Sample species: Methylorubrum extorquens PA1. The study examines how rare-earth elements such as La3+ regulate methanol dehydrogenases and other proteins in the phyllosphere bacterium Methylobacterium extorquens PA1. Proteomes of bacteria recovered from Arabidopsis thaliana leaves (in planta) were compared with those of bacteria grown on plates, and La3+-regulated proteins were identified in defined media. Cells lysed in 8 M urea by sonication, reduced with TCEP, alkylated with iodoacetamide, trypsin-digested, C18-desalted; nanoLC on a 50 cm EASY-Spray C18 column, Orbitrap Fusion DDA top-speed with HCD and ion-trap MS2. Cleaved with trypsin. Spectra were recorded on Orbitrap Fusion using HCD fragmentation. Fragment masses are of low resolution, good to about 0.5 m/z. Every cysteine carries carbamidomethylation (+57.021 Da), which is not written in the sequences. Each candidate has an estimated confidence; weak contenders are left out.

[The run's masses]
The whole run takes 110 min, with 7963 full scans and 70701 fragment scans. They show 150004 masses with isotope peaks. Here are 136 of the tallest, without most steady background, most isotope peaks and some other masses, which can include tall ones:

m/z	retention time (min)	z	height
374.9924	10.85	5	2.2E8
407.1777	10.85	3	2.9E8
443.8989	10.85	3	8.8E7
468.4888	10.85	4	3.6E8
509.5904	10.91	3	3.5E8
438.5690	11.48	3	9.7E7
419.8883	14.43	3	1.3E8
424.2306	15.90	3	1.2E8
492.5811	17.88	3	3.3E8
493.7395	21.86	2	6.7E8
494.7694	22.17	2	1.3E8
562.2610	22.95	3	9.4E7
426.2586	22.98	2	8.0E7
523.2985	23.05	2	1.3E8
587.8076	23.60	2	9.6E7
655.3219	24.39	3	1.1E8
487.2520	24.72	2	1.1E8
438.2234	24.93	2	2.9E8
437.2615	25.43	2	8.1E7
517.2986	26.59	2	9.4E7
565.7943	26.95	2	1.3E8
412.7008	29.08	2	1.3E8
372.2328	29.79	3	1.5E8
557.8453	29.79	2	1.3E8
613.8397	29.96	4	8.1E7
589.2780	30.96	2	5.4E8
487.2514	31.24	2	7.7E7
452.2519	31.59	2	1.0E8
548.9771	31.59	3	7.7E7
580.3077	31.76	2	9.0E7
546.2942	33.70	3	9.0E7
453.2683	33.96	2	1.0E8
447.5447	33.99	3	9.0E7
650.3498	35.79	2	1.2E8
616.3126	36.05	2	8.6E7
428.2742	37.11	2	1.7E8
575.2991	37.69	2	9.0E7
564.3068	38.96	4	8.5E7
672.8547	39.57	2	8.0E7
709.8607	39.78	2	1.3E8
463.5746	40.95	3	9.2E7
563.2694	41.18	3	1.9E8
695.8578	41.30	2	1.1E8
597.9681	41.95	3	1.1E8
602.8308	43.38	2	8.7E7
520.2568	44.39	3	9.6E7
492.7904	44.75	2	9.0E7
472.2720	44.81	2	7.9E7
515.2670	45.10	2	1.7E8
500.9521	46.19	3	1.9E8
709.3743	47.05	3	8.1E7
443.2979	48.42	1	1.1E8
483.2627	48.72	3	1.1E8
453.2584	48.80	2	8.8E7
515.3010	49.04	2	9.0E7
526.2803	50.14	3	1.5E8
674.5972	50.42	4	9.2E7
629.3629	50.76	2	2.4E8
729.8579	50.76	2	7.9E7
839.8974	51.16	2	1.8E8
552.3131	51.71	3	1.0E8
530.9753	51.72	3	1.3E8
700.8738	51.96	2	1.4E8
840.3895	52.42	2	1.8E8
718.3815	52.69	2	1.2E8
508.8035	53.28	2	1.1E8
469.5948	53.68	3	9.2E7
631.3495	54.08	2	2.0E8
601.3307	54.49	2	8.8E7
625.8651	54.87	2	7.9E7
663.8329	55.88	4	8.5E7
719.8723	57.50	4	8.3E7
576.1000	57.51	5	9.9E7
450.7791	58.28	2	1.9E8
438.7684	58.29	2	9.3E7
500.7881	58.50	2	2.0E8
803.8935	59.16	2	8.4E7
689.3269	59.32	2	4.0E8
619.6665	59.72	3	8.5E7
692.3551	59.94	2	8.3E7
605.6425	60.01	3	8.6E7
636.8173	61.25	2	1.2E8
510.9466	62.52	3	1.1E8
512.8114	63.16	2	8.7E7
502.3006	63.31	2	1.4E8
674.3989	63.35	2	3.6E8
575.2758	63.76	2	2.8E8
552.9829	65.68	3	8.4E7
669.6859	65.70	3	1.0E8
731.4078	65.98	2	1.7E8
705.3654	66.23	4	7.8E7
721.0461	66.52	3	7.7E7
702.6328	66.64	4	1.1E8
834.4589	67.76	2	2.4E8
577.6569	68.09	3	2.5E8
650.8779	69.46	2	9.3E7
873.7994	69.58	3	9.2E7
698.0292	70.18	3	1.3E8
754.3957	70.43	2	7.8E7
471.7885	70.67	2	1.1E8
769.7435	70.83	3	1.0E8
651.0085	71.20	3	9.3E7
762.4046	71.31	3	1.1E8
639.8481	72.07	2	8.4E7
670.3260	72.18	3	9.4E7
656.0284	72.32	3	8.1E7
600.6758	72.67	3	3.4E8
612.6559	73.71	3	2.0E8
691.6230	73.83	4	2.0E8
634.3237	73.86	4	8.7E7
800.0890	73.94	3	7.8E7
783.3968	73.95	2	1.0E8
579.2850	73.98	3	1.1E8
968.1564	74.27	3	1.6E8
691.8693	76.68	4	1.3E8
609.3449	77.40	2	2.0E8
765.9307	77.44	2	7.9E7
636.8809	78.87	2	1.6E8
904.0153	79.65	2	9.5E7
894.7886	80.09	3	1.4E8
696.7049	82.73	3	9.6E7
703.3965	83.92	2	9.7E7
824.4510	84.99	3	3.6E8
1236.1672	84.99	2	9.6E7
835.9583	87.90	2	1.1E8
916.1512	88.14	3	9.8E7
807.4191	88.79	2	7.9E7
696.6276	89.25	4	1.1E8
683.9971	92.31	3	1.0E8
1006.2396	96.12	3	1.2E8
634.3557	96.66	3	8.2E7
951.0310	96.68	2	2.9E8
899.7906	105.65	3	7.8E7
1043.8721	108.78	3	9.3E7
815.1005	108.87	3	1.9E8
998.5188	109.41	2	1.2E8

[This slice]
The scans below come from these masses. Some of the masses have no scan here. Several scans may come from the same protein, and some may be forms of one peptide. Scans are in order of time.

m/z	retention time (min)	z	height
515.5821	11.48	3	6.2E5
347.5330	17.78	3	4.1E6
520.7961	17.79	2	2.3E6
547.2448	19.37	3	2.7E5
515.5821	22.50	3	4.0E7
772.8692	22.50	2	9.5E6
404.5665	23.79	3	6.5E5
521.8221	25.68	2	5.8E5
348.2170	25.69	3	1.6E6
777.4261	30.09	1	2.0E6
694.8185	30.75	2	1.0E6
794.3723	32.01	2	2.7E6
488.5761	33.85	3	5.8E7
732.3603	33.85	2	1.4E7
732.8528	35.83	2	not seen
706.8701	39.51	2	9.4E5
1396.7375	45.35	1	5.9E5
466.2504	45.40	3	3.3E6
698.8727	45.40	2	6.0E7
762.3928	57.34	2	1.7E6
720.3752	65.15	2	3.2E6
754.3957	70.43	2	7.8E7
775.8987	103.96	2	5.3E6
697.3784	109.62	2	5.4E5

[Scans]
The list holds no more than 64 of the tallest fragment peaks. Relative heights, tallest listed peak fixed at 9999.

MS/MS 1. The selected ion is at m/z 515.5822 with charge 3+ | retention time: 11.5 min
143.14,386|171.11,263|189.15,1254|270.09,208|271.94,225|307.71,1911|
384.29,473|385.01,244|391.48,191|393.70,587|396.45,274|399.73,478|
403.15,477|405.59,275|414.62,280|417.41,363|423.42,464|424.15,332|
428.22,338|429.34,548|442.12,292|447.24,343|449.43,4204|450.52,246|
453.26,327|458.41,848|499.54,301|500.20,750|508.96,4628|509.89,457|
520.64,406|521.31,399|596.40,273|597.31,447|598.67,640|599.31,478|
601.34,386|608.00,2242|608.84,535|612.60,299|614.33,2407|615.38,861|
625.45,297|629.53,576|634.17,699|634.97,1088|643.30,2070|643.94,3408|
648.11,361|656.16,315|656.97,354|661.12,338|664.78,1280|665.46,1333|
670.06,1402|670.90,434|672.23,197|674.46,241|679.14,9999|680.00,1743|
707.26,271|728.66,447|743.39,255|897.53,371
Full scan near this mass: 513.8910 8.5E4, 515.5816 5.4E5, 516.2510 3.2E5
Best hit: RRDADPADTSEAAVA
Confidence in the match: very high, 99%
Source protein: Small ribosomal subunit protein uS5 (rpsE, A9W4S3, Methylorubrum extorquens)
Assigned peaks: y2+ 189.15 | b5++ 307.71 | b3+ 428.22 | b8++ 449.43 | b5-NH3+ 597.31 | b11++ 608.00 | b5+ 614.33 | b5+ isotope 615.38 | b12++ 643.30 | b13-H2O++ 670.06 | b13++ 679.14 | b8+ 897.53

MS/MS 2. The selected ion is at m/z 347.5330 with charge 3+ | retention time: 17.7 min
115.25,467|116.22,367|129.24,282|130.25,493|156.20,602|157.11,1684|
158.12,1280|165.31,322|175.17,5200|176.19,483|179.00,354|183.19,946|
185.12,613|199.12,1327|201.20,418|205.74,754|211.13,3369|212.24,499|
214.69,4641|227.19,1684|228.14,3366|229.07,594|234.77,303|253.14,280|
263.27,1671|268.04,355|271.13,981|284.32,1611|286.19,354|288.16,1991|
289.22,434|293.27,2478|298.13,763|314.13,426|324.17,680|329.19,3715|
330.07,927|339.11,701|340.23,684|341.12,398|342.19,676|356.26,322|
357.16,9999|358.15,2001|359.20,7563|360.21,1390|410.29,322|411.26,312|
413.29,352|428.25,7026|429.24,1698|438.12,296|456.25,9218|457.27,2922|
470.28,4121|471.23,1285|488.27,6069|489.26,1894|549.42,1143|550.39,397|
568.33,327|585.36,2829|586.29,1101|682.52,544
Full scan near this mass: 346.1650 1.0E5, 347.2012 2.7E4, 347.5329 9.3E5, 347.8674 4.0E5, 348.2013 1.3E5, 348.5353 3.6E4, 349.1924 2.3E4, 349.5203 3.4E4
Best hit: AREVPEAIR
Confidence in the match: very high, 99%
Source protein: Small ribosomal subunit protein uS5 (rpsE, A9W4S3, Methylorubrum extorquens)
Assigned peaks: y1-H2O+ 157.11 | y1+ 175.17 | b2-NH3+ 211.13 | b2+ 228.14 | y2-NH3+ 271.13 | y5-H2O++ 284.32 | y2+ 288.16 | y5++ 293.27 | a3+ 329.19 | b3+ 357.16 | b3+ isotope 358.15 | y3+ 359.20 | y3+ isotope 360.21 | b4+ 456.25 | b4+ isotope 457.27 | y4+ 488.27 | y4+ isotope 489.26 | y5+ 585.36 | y5+ isotope 586.29

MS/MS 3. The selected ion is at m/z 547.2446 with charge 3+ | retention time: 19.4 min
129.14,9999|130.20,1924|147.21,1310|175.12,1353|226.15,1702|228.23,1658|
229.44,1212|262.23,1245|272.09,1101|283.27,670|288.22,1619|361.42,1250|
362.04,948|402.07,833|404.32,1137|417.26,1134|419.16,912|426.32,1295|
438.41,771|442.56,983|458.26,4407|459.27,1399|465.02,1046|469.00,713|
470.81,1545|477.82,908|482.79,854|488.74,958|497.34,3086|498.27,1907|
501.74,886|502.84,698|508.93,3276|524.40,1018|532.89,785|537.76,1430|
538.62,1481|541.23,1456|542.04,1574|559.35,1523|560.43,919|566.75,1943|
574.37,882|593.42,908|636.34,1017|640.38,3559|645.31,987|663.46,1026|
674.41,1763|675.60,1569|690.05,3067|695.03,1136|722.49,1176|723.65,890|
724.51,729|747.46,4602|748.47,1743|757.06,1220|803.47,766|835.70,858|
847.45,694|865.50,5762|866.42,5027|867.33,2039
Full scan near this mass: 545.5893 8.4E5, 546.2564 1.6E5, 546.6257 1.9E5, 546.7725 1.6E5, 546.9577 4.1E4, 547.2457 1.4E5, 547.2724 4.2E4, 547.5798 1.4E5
Best hit: DDREERDSEFVDK
Confidence in the match: very high, 99%
Source protein: Small ribosomal subunit protein uS5 (rpsE, A9W4S3, Methylorubrum extorquens)
Assigned peaks: y1-H2O+ 129.14 | y1+ 147.21 | y2+ 262.23 | y11+++ 470.81 | y12+++ 508.93 | b9++ 566.75 | b10++ 640.38 | b5+ 645.31 | b11++ 690.05 | b12++ 747.46

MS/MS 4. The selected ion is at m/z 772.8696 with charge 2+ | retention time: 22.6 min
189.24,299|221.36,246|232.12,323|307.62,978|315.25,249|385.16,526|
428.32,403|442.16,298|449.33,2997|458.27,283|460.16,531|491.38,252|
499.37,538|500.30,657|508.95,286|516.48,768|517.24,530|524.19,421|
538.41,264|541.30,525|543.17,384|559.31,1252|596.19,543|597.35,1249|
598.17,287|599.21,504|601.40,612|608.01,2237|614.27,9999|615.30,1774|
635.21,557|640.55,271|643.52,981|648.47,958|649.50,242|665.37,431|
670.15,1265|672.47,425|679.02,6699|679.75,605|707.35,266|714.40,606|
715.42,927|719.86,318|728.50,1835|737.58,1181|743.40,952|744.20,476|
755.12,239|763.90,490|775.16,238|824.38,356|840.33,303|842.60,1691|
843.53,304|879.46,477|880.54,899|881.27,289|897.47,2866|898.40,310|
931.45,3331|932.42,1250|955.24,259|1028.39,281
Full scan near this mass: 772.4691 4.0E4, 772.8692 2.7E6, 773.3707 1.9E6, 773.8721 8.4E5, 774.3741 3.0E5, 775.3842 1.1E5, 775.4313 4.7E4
Same neutral mass as scan 1, at another charge, but 11 min later. Shared peaks include that scan's b3+, b5+, b8+, b8++, b12++, b13++ and y2+.
Best hit: RRDADPADTSEAAVA
Confidence in the match: very high, 99%
Source protein: Small ribosomal subunit protein uS5 (rpsE, A9W4S3, Methylorubrum extorquens)
Assigned peaks: y2+ 189.24 | b3+ 428.32 | y5-H2O+ 442.16 | b8++ 449.33 | y5+ 460.16 | b4+ 499.37 | b5-H2O+ 596.19 | b5-NH3+ 597.35 | b5-NH3+ isotope 598.17 | b5+ 614.27 | b5+ isotope 615.30 | b12++ 643.52 | y7+ 648.47 | y7+ isotope 649.50 | b13++ 679.02 | b14++ 728.50 | b8-H2O+ 879.46 | b8-NH3+ 880.54 | b8+ 897.47 | b8+ isotope 898.40 | y10+ 931.45 | y10+ isotope 932.42 | y11-H2O+ 1028.39

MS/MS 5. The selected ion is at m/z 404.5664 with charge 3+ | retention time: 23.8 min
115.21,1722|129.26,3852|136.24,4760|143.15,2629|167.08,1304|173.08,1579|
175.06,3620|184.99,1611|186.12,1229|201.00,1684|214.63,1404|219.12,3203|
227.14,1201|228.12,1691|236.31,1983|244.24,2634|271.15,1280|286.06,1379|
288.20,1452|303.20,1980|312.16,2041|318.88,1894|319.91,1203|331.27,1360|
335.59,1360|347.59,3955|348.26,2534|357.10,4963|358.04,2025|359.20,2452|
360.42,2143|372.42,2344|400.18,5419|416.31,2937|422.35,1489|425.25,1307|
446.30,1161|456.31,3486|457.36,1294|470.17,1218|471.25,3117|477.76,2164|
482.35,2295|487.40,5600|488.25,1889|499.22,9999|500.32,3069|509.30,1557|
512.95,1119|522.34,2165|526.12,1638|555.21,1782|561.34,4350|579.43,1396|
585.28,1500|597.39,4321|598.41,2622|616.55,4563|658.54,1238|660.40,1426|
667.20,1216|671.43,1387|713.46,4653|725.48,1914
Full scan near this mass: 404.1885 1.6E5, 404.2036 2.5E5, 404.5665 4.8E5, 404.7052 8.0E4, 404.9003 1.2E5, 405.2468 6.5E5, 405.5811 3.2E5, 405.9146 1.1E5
Best hit: (carb)-AREVPEAIRK
Confidence in the match: moderate, 80%
Alternatives: other (very low, 20%)
Source protein: Small ribosomal subunit protein uS5 (rpsE, A9W4S3, Methylorubrum extorquens), if the peptide is right
Assigned peaks: b2++ 136.24 | b2+ 271.15 | y2+ 303.20 | y6++ 357.10 | b3+ 400.18 | y3+ 416.31 | y8++ 471.25 | y4+ 487.40 | y4+ isotope 488.25 | b4+ 499.22 | b4+ isotope 500.32 | y6+ 713.46 | b6+ 725.48

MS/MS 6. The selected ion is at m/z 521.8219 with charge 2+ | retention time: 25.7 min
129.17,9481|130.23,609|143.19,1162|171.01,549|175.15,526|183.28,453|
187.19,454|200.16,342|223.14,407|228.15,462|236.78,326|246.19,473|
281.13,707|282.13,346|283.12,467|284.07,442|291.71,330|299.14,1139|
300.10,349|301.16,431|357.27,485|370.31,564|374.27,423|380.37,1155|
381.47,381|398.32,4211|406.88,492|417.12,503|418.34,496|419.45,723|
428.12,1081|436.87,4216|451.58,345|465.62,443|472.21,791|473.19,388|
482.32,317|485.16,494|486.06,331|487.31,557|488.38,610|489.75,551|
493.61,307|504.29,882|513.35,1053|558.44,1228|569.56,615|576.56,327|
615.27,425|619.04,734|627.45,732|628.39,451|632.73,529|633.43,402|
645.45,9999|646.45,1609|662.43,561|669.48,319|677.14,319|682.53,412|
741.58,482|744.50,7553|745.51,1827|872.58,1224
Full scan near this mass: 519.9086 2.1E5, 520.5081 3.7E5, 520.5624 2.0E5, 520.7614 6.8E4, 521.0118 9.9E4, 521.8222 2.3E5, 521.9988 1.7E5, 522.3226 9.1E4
Best hit: GLKVSALQAR
Confidence in the match: very high, 99%
Source protein: Small ribosomal subunit protein uS5 (rpsE, A9W4S3, Methylorubrum extorquens)
Assigned peaks: a2+ 143.19 | y1+ 175.15 | y2-H2O+ 228.15 | y2+ 246.19 | b3+ 299.14 | y3-NH3+ 357.27 | a4+ 370.31 | y3+ 374.27 | b4-H2O+ 380.37 | b4-H2O+ isotope 381.47 | b4+ 398.32 | y8++ 436.87 | y4+ 487.31 | y5+ 558.44 | y6-H2O+ 627.45 | y6+ 645.45 | y6+ isotope 646.45 | b7+ 669.48 | y7+ 744.50 | y7+ isotope 745.51 | y8+ 872.58

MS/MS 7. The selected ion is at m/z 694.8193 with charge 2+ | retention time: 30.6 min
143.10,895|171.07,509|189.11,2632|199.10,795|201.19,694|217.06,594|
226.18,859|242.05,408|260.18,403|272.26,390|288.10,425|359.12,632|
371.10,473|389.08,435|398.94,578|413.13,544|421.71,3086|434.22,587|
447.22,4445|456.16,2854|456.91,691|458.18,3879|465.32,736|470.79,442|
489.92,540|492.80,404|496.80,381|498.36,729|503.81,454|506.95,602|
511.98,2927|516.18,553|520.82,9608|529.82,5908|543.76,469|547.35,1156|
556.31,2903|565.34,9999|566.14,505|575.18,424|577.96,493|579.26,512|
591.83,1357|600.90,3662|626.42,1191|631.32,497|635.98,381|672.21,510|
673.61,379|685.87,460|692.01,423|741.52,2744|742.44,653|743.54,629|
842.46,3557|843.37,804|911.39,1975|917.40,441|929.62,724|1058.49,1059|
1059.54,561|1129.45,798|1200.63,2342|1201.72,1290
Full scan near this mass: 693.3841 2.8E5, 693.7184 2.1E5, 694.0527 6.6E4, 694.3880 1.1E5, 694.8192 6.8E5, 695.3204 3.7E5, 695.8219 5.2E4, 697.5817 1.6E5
Against scan 4, this peptide measures about 156.10 Da lighter. The peaks in common include scan 4's y2+. Moved by the same mass, divided by the ion's charge: that scan's b3+ to 272.26 (b2+ here), b5+ to 458.18 (b4+ here), b8+ to 741.52 (b7+ here), b12++ to 565.34 (b11++ here), b13++ to 600.90 (b12++ here).
Best hit: RDADPADTSEAAVA
Confidence in the match: very high, 99%
Source protein: Small ribosomal subunit protein uS5 (rpsE, A9W4S3, Methylorubrum extorquens)
Assigned peaks: y2+ 189.11 | y3+ 260.18 | b2+ 272.26 | b8++ 421.71 | b4+ 458.18 | b10++ 529.82 | y6+ 547.35 | b11-H2O++ 556.31 | b11++ 565.34 | b12-H2O++ 591.83 | b12++ 600.90 | b6+ 626.42 | p-H2O++ 685.87 | b7+ 741.52 | b7+ isotope 742.44 | b8+ 842.46 | b8+ isotope 843.37 | b9-H2O+ 911.39 | b9+ 929.62 | b10+ 1058.49 | b10+ isotope 1059.54 | b11+ 1129.45 | b12+ 1200.63 | b12+ isotope 1201.72

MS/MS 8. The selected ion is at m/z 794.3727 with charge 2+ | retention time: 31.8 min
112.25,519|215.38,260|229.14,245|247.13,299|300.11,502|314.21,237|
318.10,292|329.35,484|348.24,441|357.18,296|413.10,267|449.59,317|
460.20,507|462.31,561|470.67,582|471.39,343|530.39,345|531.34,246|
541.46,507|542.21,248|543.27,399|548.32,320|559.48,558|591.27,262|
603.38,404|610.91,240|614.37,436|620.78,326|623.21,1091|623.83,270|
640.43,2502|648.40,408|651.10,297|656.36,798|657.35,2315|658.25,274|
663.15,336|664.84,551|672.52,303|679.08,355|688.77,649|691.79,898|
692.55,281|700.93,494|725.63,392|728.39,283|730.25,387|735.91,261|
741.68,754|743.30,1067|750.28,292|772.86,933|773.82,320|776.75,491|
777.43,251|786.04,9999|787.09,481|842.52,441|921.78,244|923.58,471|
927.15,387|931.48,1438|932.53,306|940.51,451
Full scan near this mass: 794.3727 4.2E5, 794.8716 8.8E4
Against scan 1, the neutral mass is about 43.01 Da heavier. Shifted by that mass: scan 1's b3+ to 471.39, b5+ to 657.35, b8+ to 940.51.
Best hit: (carb)-RRDADPADTSEAAVA
Confidence in the match: high, 85%
Alternatives: other (very low, 15%)
Source protein: Small ribosomal subunit protein uS5 (rpsE, A9W4S3, Methylorubrum extorquens)
Assigned peaks: y5+ 460.20 | b3+ 471.39 | b4+ 542.21 | b5-NH3+ 640.43 | y7+ 648.40 | b5+ 657.35 | b5+ isotope 658.25 | b13-NH3++ or b13-H2O++ 691.79 | y10+ 931.48 | y10+ isotope 932.53 | b8+ 940.51

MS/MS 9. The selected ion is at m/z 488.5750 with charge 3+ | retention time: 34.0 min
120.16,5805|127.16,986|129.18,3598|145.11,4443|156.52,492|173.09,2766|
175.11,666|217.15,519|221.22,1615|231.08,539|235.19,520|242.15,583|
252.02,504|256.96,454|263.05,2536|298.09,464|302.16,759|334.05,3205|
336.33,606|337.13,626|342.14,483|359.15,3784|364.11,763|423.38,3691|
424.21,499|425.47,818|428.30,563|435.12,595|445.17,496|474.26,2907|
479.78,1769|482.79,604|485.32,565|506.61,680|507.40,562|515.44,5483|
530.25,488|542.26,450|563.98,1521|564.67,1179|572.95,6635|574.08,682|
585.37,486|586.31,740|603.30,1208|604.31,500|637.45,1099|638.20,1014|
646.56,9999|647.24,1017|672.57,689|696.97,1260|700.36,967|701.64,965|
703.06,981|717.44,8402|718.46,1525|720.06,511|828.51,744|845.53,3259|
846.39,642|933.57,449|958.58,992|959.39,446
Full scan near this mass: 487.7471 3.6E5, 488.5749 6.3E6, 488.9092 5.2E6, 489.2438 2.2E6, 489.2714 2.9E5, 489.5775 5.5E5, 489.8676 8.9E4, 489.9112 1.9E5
Best hit: ATFDALKNEDSPR
Confidence in the match: very high, 99%
Source protein: Small ribosomal subunit protein uS5 (rpsE, A9W4S3, Methylorubrum extorquens)
Assigned peaks: imm. F 120.16 | a2+ 145.11 | b2+ 173.09 | y1+ 175.11 | y3+ or y6++ 359.15 | y7++ 423.38 | b4+ 435.12 | y4+ 474.26 | y8++ 479.78 | y9++ 515.44 | y10-H2O++ 563.98 | y10++ 572.95 | y5-H2O+ 585.37 | y5-NH3+ 586.31 | y5+ 603.30 | y5+ isotope 604.31 | y11++ 646.56 | y12++ 696.97 | y6-NH3+ 700.36 | y6+ 717.44 | y6+ isotope 718.46 | y7+ 845.53 | y7+ isotope 846.39 | y8+ 958.58 | y8+ isotope 959.39

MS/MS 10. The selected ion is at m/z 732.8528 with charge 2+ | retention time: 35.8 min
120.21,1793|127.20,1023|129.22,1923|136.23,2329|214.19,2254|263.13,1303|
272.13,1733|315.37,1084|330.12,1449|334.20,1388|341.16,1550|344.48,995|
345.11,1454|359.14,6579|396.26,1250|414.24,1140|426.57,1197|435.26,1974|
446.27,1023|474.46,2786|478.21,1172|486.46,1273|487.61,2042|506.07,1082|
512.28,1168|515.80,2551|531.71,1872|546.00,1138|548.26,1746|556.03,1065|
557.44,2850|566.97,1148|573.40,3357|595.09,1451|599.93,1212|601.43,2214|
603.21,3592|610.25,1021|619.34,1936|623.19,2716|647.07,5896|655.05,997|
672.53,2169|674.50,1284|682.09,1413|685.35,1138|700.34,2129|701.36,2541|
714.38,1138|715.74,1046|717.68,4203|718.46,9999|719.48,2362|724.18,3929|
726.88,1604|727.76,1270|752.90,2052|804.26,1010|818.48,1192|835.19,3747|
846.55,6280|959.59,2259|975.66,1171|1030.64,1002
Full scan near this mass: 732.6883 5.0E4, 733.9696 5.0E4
Relative to scan 9, this peptide measures about 0.99 Da heavier. The peaks in common include that scan's b4+, y4+, y5+, y9++ and y10++.
Best hit: ATFDALKN(deam)EDSPR
Confidence in the match: very high, 99%
Source protein: Small ribosomal subunit protein uS5 (rpsE, A9W4S3, Methylorubrum extorquens)
Assigned peaks: imm. F 120.21 | y2+ 272.13 | y3+ 359.14 | b4+ 435.26 | y4+ 474.46 | y9++ 515.80 | y10++ 573.40 | b6-H2O+ 601.43 | y5+ 603.21 | b6+ 619.34 | y11++ 647.07 | y6-H2O+ 700.34 | y6-NH3+ 701.36 | y6+ 718.46 | y6+ isotope 719.48 | p-H2O++ 724.18 | y7+ 846.55 | y8+ 959.59 | y9+ 1030.64

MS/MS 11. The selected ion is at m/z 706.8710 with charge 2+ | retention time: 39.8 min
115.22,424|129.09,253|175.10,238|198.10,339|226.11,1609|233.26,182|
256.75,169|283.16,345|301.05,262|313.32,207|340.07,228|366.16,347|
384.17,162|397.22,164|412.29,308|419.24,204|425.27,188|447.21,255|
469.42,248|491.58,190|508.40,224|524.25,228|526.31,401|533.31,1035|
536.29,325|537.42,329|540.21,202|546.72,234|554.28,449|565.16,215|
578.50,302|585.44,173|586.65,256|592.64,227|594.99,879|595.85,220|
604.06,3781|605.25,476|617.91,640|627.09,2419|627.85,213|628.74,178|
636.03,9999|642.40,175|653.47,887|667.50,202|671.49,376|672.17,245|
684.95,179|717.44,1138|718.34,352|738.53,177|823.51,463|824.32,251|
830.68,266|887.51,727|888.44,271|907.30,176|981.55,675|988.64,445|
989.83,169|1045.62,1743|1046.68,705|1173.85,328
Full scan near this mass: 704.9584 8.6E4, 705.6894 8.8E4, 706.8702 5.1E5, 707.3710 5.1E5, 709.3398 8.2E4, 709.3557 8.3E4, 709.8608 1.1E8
Best hit: AAPQGTGIIAGGPM(ox)R
Confidence in the match: very high, 99%
Source protein: Small ribosomal subunit protein uS5 (rpsE, A9W4S3, Methylorubrum extorquens)
Assigned peaks: a2+ 115.22 | y1+ 175.10 | y3+ 419.24 | b5+ 425.27 | b6-H2O+ 508.40 | b6+ 526.31 | y5+ 533.31 | y13-H2O++ 627.09 | y13++ 636.03 | y14++ 671.49 | y7+ 717.44 | y7+ isotope 718.34 | y9+ 887.51 | y9+ isotope 888.44 | y10+ 988.64 | y10+ isotope 989.83 | y11+ 1045.62 | y11+ isotope 1046.68

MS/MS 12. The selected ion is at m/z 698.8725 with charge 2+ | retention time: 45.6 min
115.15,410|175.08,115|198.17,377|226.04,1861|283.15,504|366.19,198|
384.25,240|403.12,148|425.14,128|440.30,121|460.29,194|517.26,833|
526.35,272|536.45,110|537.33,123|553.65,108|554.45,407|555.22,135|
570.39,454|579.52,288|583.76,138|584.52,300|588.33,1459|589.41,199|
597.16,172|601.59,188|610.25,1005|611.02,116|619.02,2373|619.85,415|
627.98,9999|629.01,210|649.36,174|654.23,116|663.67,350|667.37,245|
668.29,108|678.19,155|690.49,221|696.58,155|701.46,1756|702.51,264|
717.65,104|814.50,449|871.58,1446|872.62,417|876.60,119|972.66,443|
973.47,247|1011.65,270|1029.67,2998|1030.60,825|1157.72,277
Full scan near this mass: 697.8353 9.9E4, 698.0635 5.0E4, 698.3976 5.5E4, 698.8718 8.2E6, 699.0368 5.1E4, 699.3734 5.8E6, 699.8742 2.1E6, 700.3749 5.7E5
Against scan 11, the neutral mass is about 16.00 Da lighter. Shared peaks include that scan's b6+. Moved by the same mass: scan 11's y5+ to 517.26, y7+ to 701.46, y9+ to 871.58, y10+ to 972.66, y11+ to 1029.67.
Best hit: AAPQGTGIIAGGPMR
Confidence in the match: very high, 99%
Source protein: Small ribosomal subunit protein uS5 (rpsE, A9W4S3, Methylorubrum extorquens)
Assigned peaks: a2+ 115.15 | y4+ 460.29 | y5+ 517.26 | b6+ 526.35 | y12++ 579.52 | y6+ 588.33 | y6+ isotope 589.41 | y13-H2O++ 619.02 | y13++ 627.98 | y14++ 663.67 | y7+ 701.46 | y7+ isotope 702.51 | y8+ 814.50 | y9+ 871.58 | y9+ isotope 872.62 | y10+ 972.66 | y10+ isotope 973.47 | y11-H2O+ 1011.65 | y11+ 1029.67 | y11+ isotope 1030.60 | y12+ 1157.72

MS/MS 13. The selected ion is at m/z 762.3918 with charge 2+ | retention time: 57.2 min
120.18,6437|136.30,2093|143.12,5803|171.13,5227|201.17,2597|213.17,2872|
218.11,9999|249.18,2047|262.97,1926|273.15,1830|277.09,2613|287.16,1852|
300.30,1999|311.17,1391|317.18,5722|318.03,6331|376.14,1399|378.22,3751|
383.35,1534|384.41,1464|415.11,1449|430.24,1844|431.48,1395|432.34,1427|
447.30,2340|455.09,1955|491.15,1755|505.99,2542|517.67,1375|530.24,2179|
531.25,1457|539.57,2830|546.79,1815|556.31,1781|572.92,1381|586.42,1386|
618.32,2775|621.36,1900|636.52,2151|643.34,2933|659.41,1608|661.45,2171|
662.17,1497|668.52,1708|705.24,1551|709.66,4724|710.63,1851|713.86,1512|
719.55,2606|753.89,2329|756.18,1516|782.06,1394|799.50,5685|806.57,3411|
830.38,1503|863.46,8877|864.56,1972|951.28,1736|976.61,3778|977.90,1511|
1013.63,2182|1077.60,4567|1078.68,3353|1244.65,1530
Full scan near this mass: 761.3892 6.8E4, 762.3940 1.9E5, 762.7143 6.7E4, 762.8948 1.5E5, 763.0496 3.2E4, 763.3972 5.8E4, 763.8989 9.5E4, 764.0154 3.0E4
Best hit: AVFETLGM(ox)QDVVAK
Confidence in the match: very high, 99%
Source protein: Small ribosomal subunit protein uS5 (rpsE, A9W4S3, Methylorubrum extorquens)
Assigned peaks: imm. F 120.18 | a2+ 143.12 | b2+ 171.13 | y2-NH3+ 201.17 | y2+ 218.11 | b3-H2O+ or y3-NH3+ 300.30 | y3+ 317.18 | b3+ 318.03 | y8++ 432.34 | b4+ 447.30 | b5-H2O+ 530.24 | y10++ 539.57 | b6-H2O+ 643.34 | y6+ 659.41 | b6+ 661.45 | y7+ 806.57 | y8+ 863.46 | y8+ isotope 864.56 | y9+ 976.61 | y10+ 1077.60 | y10+ isotope 1078.68

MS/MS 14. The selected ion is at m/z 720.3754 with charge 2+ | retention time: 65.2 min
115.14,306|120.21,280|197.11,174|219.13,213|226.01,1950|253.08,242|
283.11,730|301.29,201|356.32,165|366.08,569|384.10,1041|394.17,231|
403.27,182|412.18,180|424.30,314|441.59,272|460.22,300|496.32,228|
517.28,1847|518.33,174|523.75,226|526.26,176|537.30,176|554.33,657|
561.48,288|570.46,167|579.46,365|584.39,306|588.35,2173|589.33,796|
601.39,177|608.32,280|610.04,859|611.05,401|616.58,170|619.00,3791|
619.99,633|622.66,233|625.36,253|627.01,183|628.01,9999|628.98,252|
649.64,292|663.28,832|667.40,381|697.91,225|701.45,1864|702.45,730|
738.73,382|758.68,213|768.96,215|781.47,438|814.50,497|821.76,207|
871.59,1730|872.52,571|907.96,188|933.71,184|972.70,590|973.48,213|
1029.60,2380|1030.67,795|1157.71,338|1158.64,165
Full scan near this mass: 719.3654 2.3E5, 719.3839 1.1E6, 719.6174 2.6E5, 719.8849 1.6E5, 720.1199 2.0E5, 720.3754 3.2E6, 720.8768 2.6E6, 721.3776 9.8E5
Against scan 12, this peptide measures about 43.01 Da heavier. Shared peaks include that scan's y8+, y9+, y10+, y11+, y12+, y12++, y13++ and y14++.
Best hit: (carb)-AAPQGTGIIAGGPMR
Confidence in the match: high, 85%
Alternatives: other (very low, 15%)
Source protein: Small ribosomal subunit protein uS5 (rpsE, A9W4S3, Methylorubrum extorquens)
Assigned peaks: b1+ 115.14 | b3+ 283.11 | b4-NH3+ 394.17 | y3+ 403.27 | y4+ 460.22 | y5+ 517.28 | y5+ isotope 518.33 | y12++ 579.46 | y6+ 588.35 | y6+ isotope 589.33 | b7-H2O+ 608.32 | y13-H2O++ 619.00 | y13++ 628.01 | y14++ 663.28 | y7+ 701.45 | y7+ isotope 702.45 | y8+ 814.50 | y9+ 871.59 | y9+ isotope 872.52 | y10+ 972.70 | y11+ 1029.60 | y11+ isotope 1030.67 | y12+ 1157.71 | y12+ isotope 1158.64

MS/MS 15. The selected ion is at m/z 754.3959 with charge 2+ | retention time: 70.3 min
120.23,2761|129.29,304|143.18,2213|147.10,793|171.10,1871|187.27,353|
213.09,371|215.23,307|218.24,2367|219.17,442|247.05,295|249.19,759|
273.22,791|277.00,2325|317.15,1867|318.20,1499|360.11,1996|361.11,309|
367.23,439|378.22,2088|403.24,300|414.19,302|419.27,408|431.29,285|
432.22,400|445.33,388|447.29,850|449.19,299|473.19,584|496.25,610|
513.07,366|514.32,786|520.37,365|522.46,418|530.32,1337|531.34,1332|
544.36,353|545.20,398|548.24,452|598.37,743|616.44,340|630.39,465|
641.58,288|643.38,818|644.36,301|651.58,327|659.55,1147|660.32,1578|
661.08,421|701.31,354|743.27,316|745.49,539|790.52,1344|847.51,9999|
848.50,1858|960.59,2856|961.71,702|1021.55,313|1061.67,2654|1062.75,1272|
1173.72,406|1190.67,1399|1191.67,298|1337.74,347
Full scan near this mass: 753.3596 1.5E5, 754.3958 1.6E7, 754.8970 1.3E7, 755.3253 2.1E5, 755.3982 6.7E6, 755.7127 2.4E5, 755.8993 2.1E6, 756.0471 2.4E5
Against scan 13, the neutral mass is about 15.99 Da lighter. Shared peaks include scan 13's b2+, b3+, b4+, y2+, y3+ and y6+. Moved by the same mass: that scan's y7+ to 790.52, y8+ to 847.51, y9+ to 960.59, y10+ to 1061.67.
Best hit: AVFETLGMQDVVAK
Confidence in the match: very high, 98%
Source protein: Small ribosomal subunit protein uS5 (rpsE, A9W4S3, Methylorubrum extorquens)
Assigned peaks: imm. F 120.23 | a2+ 143.18 | y1+ 147.10 | b2+ 171.10 | y2+ 218.24 | y3+ 317.15 | b3+ 318.20 | a4+ 419.27 | b4+ 447.29 | y5-NH3+ 514.32 | a5+ 520.37 | b5-H2O+ 530.32 | b5+ 548.24 | b6-H2O+ 643.38 | y6+ 659.55 | p-H2O++ 745.49 | y7+ 790.52 | y8+ 847.51 | y8+ isotope 848.50 | y9+ 960.59 | y9+ isotope 961.71 | y10+ 1061.67 | y10+ isotope 1062.75 | y11+ 1190.67 | b11+ 1191.67 | y12+ 1337.74

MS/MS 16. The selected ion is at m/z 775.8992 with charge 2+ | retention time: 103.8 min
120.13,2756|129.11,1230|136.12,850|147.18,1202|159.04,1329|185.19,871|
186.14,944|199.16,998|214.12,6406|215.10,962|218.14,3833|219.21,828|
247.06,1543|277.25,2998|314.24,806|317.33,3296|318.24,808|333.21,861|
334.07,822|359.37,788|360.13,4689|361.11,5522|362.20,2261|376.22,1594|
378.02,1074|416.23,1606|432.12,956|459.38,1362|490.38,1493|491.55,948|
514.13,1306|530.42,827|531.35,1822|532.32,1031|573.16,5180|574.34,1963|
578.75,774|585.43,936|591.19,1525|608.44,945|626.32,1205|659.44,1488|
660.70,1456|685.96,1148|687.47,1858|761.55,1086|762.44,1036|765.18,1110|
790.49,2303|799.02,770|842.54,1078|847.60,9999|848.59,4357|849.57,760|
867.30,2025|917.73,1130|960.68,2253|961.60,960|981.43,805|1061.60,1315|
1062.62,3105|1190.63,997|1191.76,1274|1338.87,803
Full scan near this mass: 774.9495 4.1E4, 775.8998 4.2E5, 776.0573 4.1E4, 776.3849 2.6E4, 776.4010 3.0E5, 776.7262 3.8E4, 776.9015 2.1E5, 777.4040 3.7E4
Relative to scan 15, the neutral mass is about 43.01 Da heavier. The peaks in common include scan 15's y2+, y3+, y6+, y7+, y8+, y9+, y10+ and y11+. Shifted by that mass: scan 15's b2+ to 214.12, b3+ to 361.11, b4+ to 490.38, b5+ to 591.19.
Best hit: (carb)-AVFETLGMQDVVAK
Confidence in the match: high, 90%
Source protein: Small ribosomal subunit protein uS5 (rpsE, A9W4S3, Methylorubrum extorquens)
Assigned peaks: imm. F 120.13 | y1-H2O+ 129.11 | y1+ 147.18 | a2+ 186.14 | b2+ 214.12 | y2+ 218.14 | y3+ 317.33 | a3+ 333.21 | b3+ 361.11 | y4+ 416.23 | b4+ 490.38 | y5+ 531.35 | b5-H2O+ 573.16 | b5-H2O+ isotope 574.34 | b5+ 591.19 | y6+ 659.44 | b7+ 761.55 | y7+ 790.49 | y8+ 847.60 | y8+ isotope 848.59 | y9+ 960.68 | y9+ isotope 961.60 | y10+ 1061.60 | y11+ 1190.63

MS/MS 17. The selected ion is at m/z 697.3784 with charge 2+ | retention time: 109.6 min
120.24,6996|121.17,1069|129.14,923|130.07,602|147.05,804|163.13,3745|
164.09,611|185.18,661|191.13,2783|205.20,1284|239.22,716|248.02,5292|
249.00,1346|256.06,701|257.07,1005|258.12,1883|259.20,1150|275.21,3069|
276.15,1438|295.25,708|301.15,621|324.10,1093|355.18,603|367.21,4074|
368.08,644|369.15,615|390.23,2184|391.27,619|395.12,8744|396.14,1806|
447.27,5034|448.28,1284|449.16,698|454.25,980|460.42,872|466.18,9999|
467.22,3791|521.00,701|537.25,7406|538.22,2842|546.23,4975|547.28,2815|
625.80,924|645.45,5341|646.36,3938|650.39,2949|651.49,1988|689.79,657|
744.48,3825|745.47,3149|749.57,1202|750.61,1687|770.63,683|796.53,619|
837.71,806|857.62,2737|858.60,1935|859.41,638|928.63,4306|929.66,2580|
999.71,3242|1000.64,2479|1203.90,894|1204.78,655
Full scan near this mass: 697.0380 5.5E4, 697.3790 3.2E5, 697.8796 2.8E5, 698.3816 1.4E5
Best hit: (carb)-FGFAALVVVGDQK
Confidence in the match: high, 90%
Source protein: Small ribosomal subunit protein uS5 (rpsE, A9W4S3, Methylorubrum extorquens)
Assigned peaks: imm. F 120.24 | y1-H2O+ 129.14 | y1+ 147.05 | a1+ 163.13 | b1+ 191.13 | b2+ 248.02 | y2-NH3+ 258.12 | y2+ 275.21 | a3+ 367.21 | y3+ 390.23 | y3+ isotope 391.27 | b3+ 395.12 | b3+ isotope 396.14 | y4+ 447.27 | b4+ 466.18 | b4+ isotope 467.22 | b5+ 537.25 | b5+ isotope 538.22 | y5+ 546.23 | y6+ 645.45 | b6+ 650.39 | y7+ 744.48 | b7+ 749.57 | y8+ 857.62 | y8+ isotope 858.60 | y9+ 928.63 | y9+ isotope 929.66 | y10+ 999.71 | y10+ isotope 1000.64 | y12+ 1203.90 | y12+ isotope 1204.78

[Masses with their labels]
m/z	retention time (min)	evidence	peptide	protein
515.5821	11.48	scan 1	RRDADPADTSEAAVA	rpsE
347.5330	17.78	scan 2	AREVPEAIR	rpsE
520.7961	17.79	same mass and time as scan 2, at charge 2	AREVPEAIR	rpsE
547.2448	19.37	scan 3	DDREERDSEFVDK	rpsE
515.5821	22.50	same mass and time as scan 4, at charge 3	RRDADPADTSEAAVA	rpsE
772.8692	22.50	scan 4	RRDADPADTSEAAVA	rpsE
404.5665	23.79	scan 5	(carb)-AREVPEAIRK (uncertain)	rpsE, if the peptide is right
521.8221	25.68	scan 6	GLKVSALQAR	rpsE
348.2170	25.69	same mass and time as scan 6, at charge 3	GLKVSALQAR	rpsE
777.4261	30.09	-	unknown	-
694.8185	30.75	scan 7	RDADPADTSEAAVA	rpsE
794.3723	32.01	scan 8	(carb)-RRDADPADTSEAAVA	rpsE
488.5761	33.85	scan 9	ATFDALKNEDSPR	rpsE
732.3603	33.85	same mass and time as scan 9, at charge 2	ATFDALKNEDSPR	rpsE
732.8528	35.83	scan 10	ATFDALKN(deam)EDSPR	rpsE
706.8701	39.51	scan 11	AAPQGTGIIAGGPM(ox)R	rpsE
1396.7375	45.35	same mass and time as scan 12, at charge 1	AAPQGTGIIAGGPMR	rpsE
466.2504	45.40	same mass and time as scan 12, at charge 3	AAPQGTGIIAGGPMR	rpsE
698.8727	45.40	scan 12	AAPQGTGIIAGGPMR	rpsE
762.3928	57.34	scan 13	AVFETLGM(ox)QDVVAK	rpsE
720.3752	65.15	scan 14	(carb)-AAPQGTGIIAGGPMR	rpsE
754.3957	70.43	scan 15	AVFETLGMQDVVAK	rpsE
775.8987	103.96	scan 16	(carb)-AVFETLGMQDVVAK	rpsE
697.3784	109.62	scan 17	(carb)-FGFAALVVVGDQK	rpsE

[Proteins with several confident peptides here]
- Scans 1, 2, 3, 4, 6, 7, 8, 9, 10, 11, 12, 13, 14, 15, 16 and 17: 9 peptides of Small ribosomal subunit protein uS5 (rpsE, A9W4S3, Methylorubrum extorquens). These scans cover residues 11-23, 40-52, 62-70, 108-136, 149-161 and 168-192 of its 192 residues. Scan 5 may belong here too.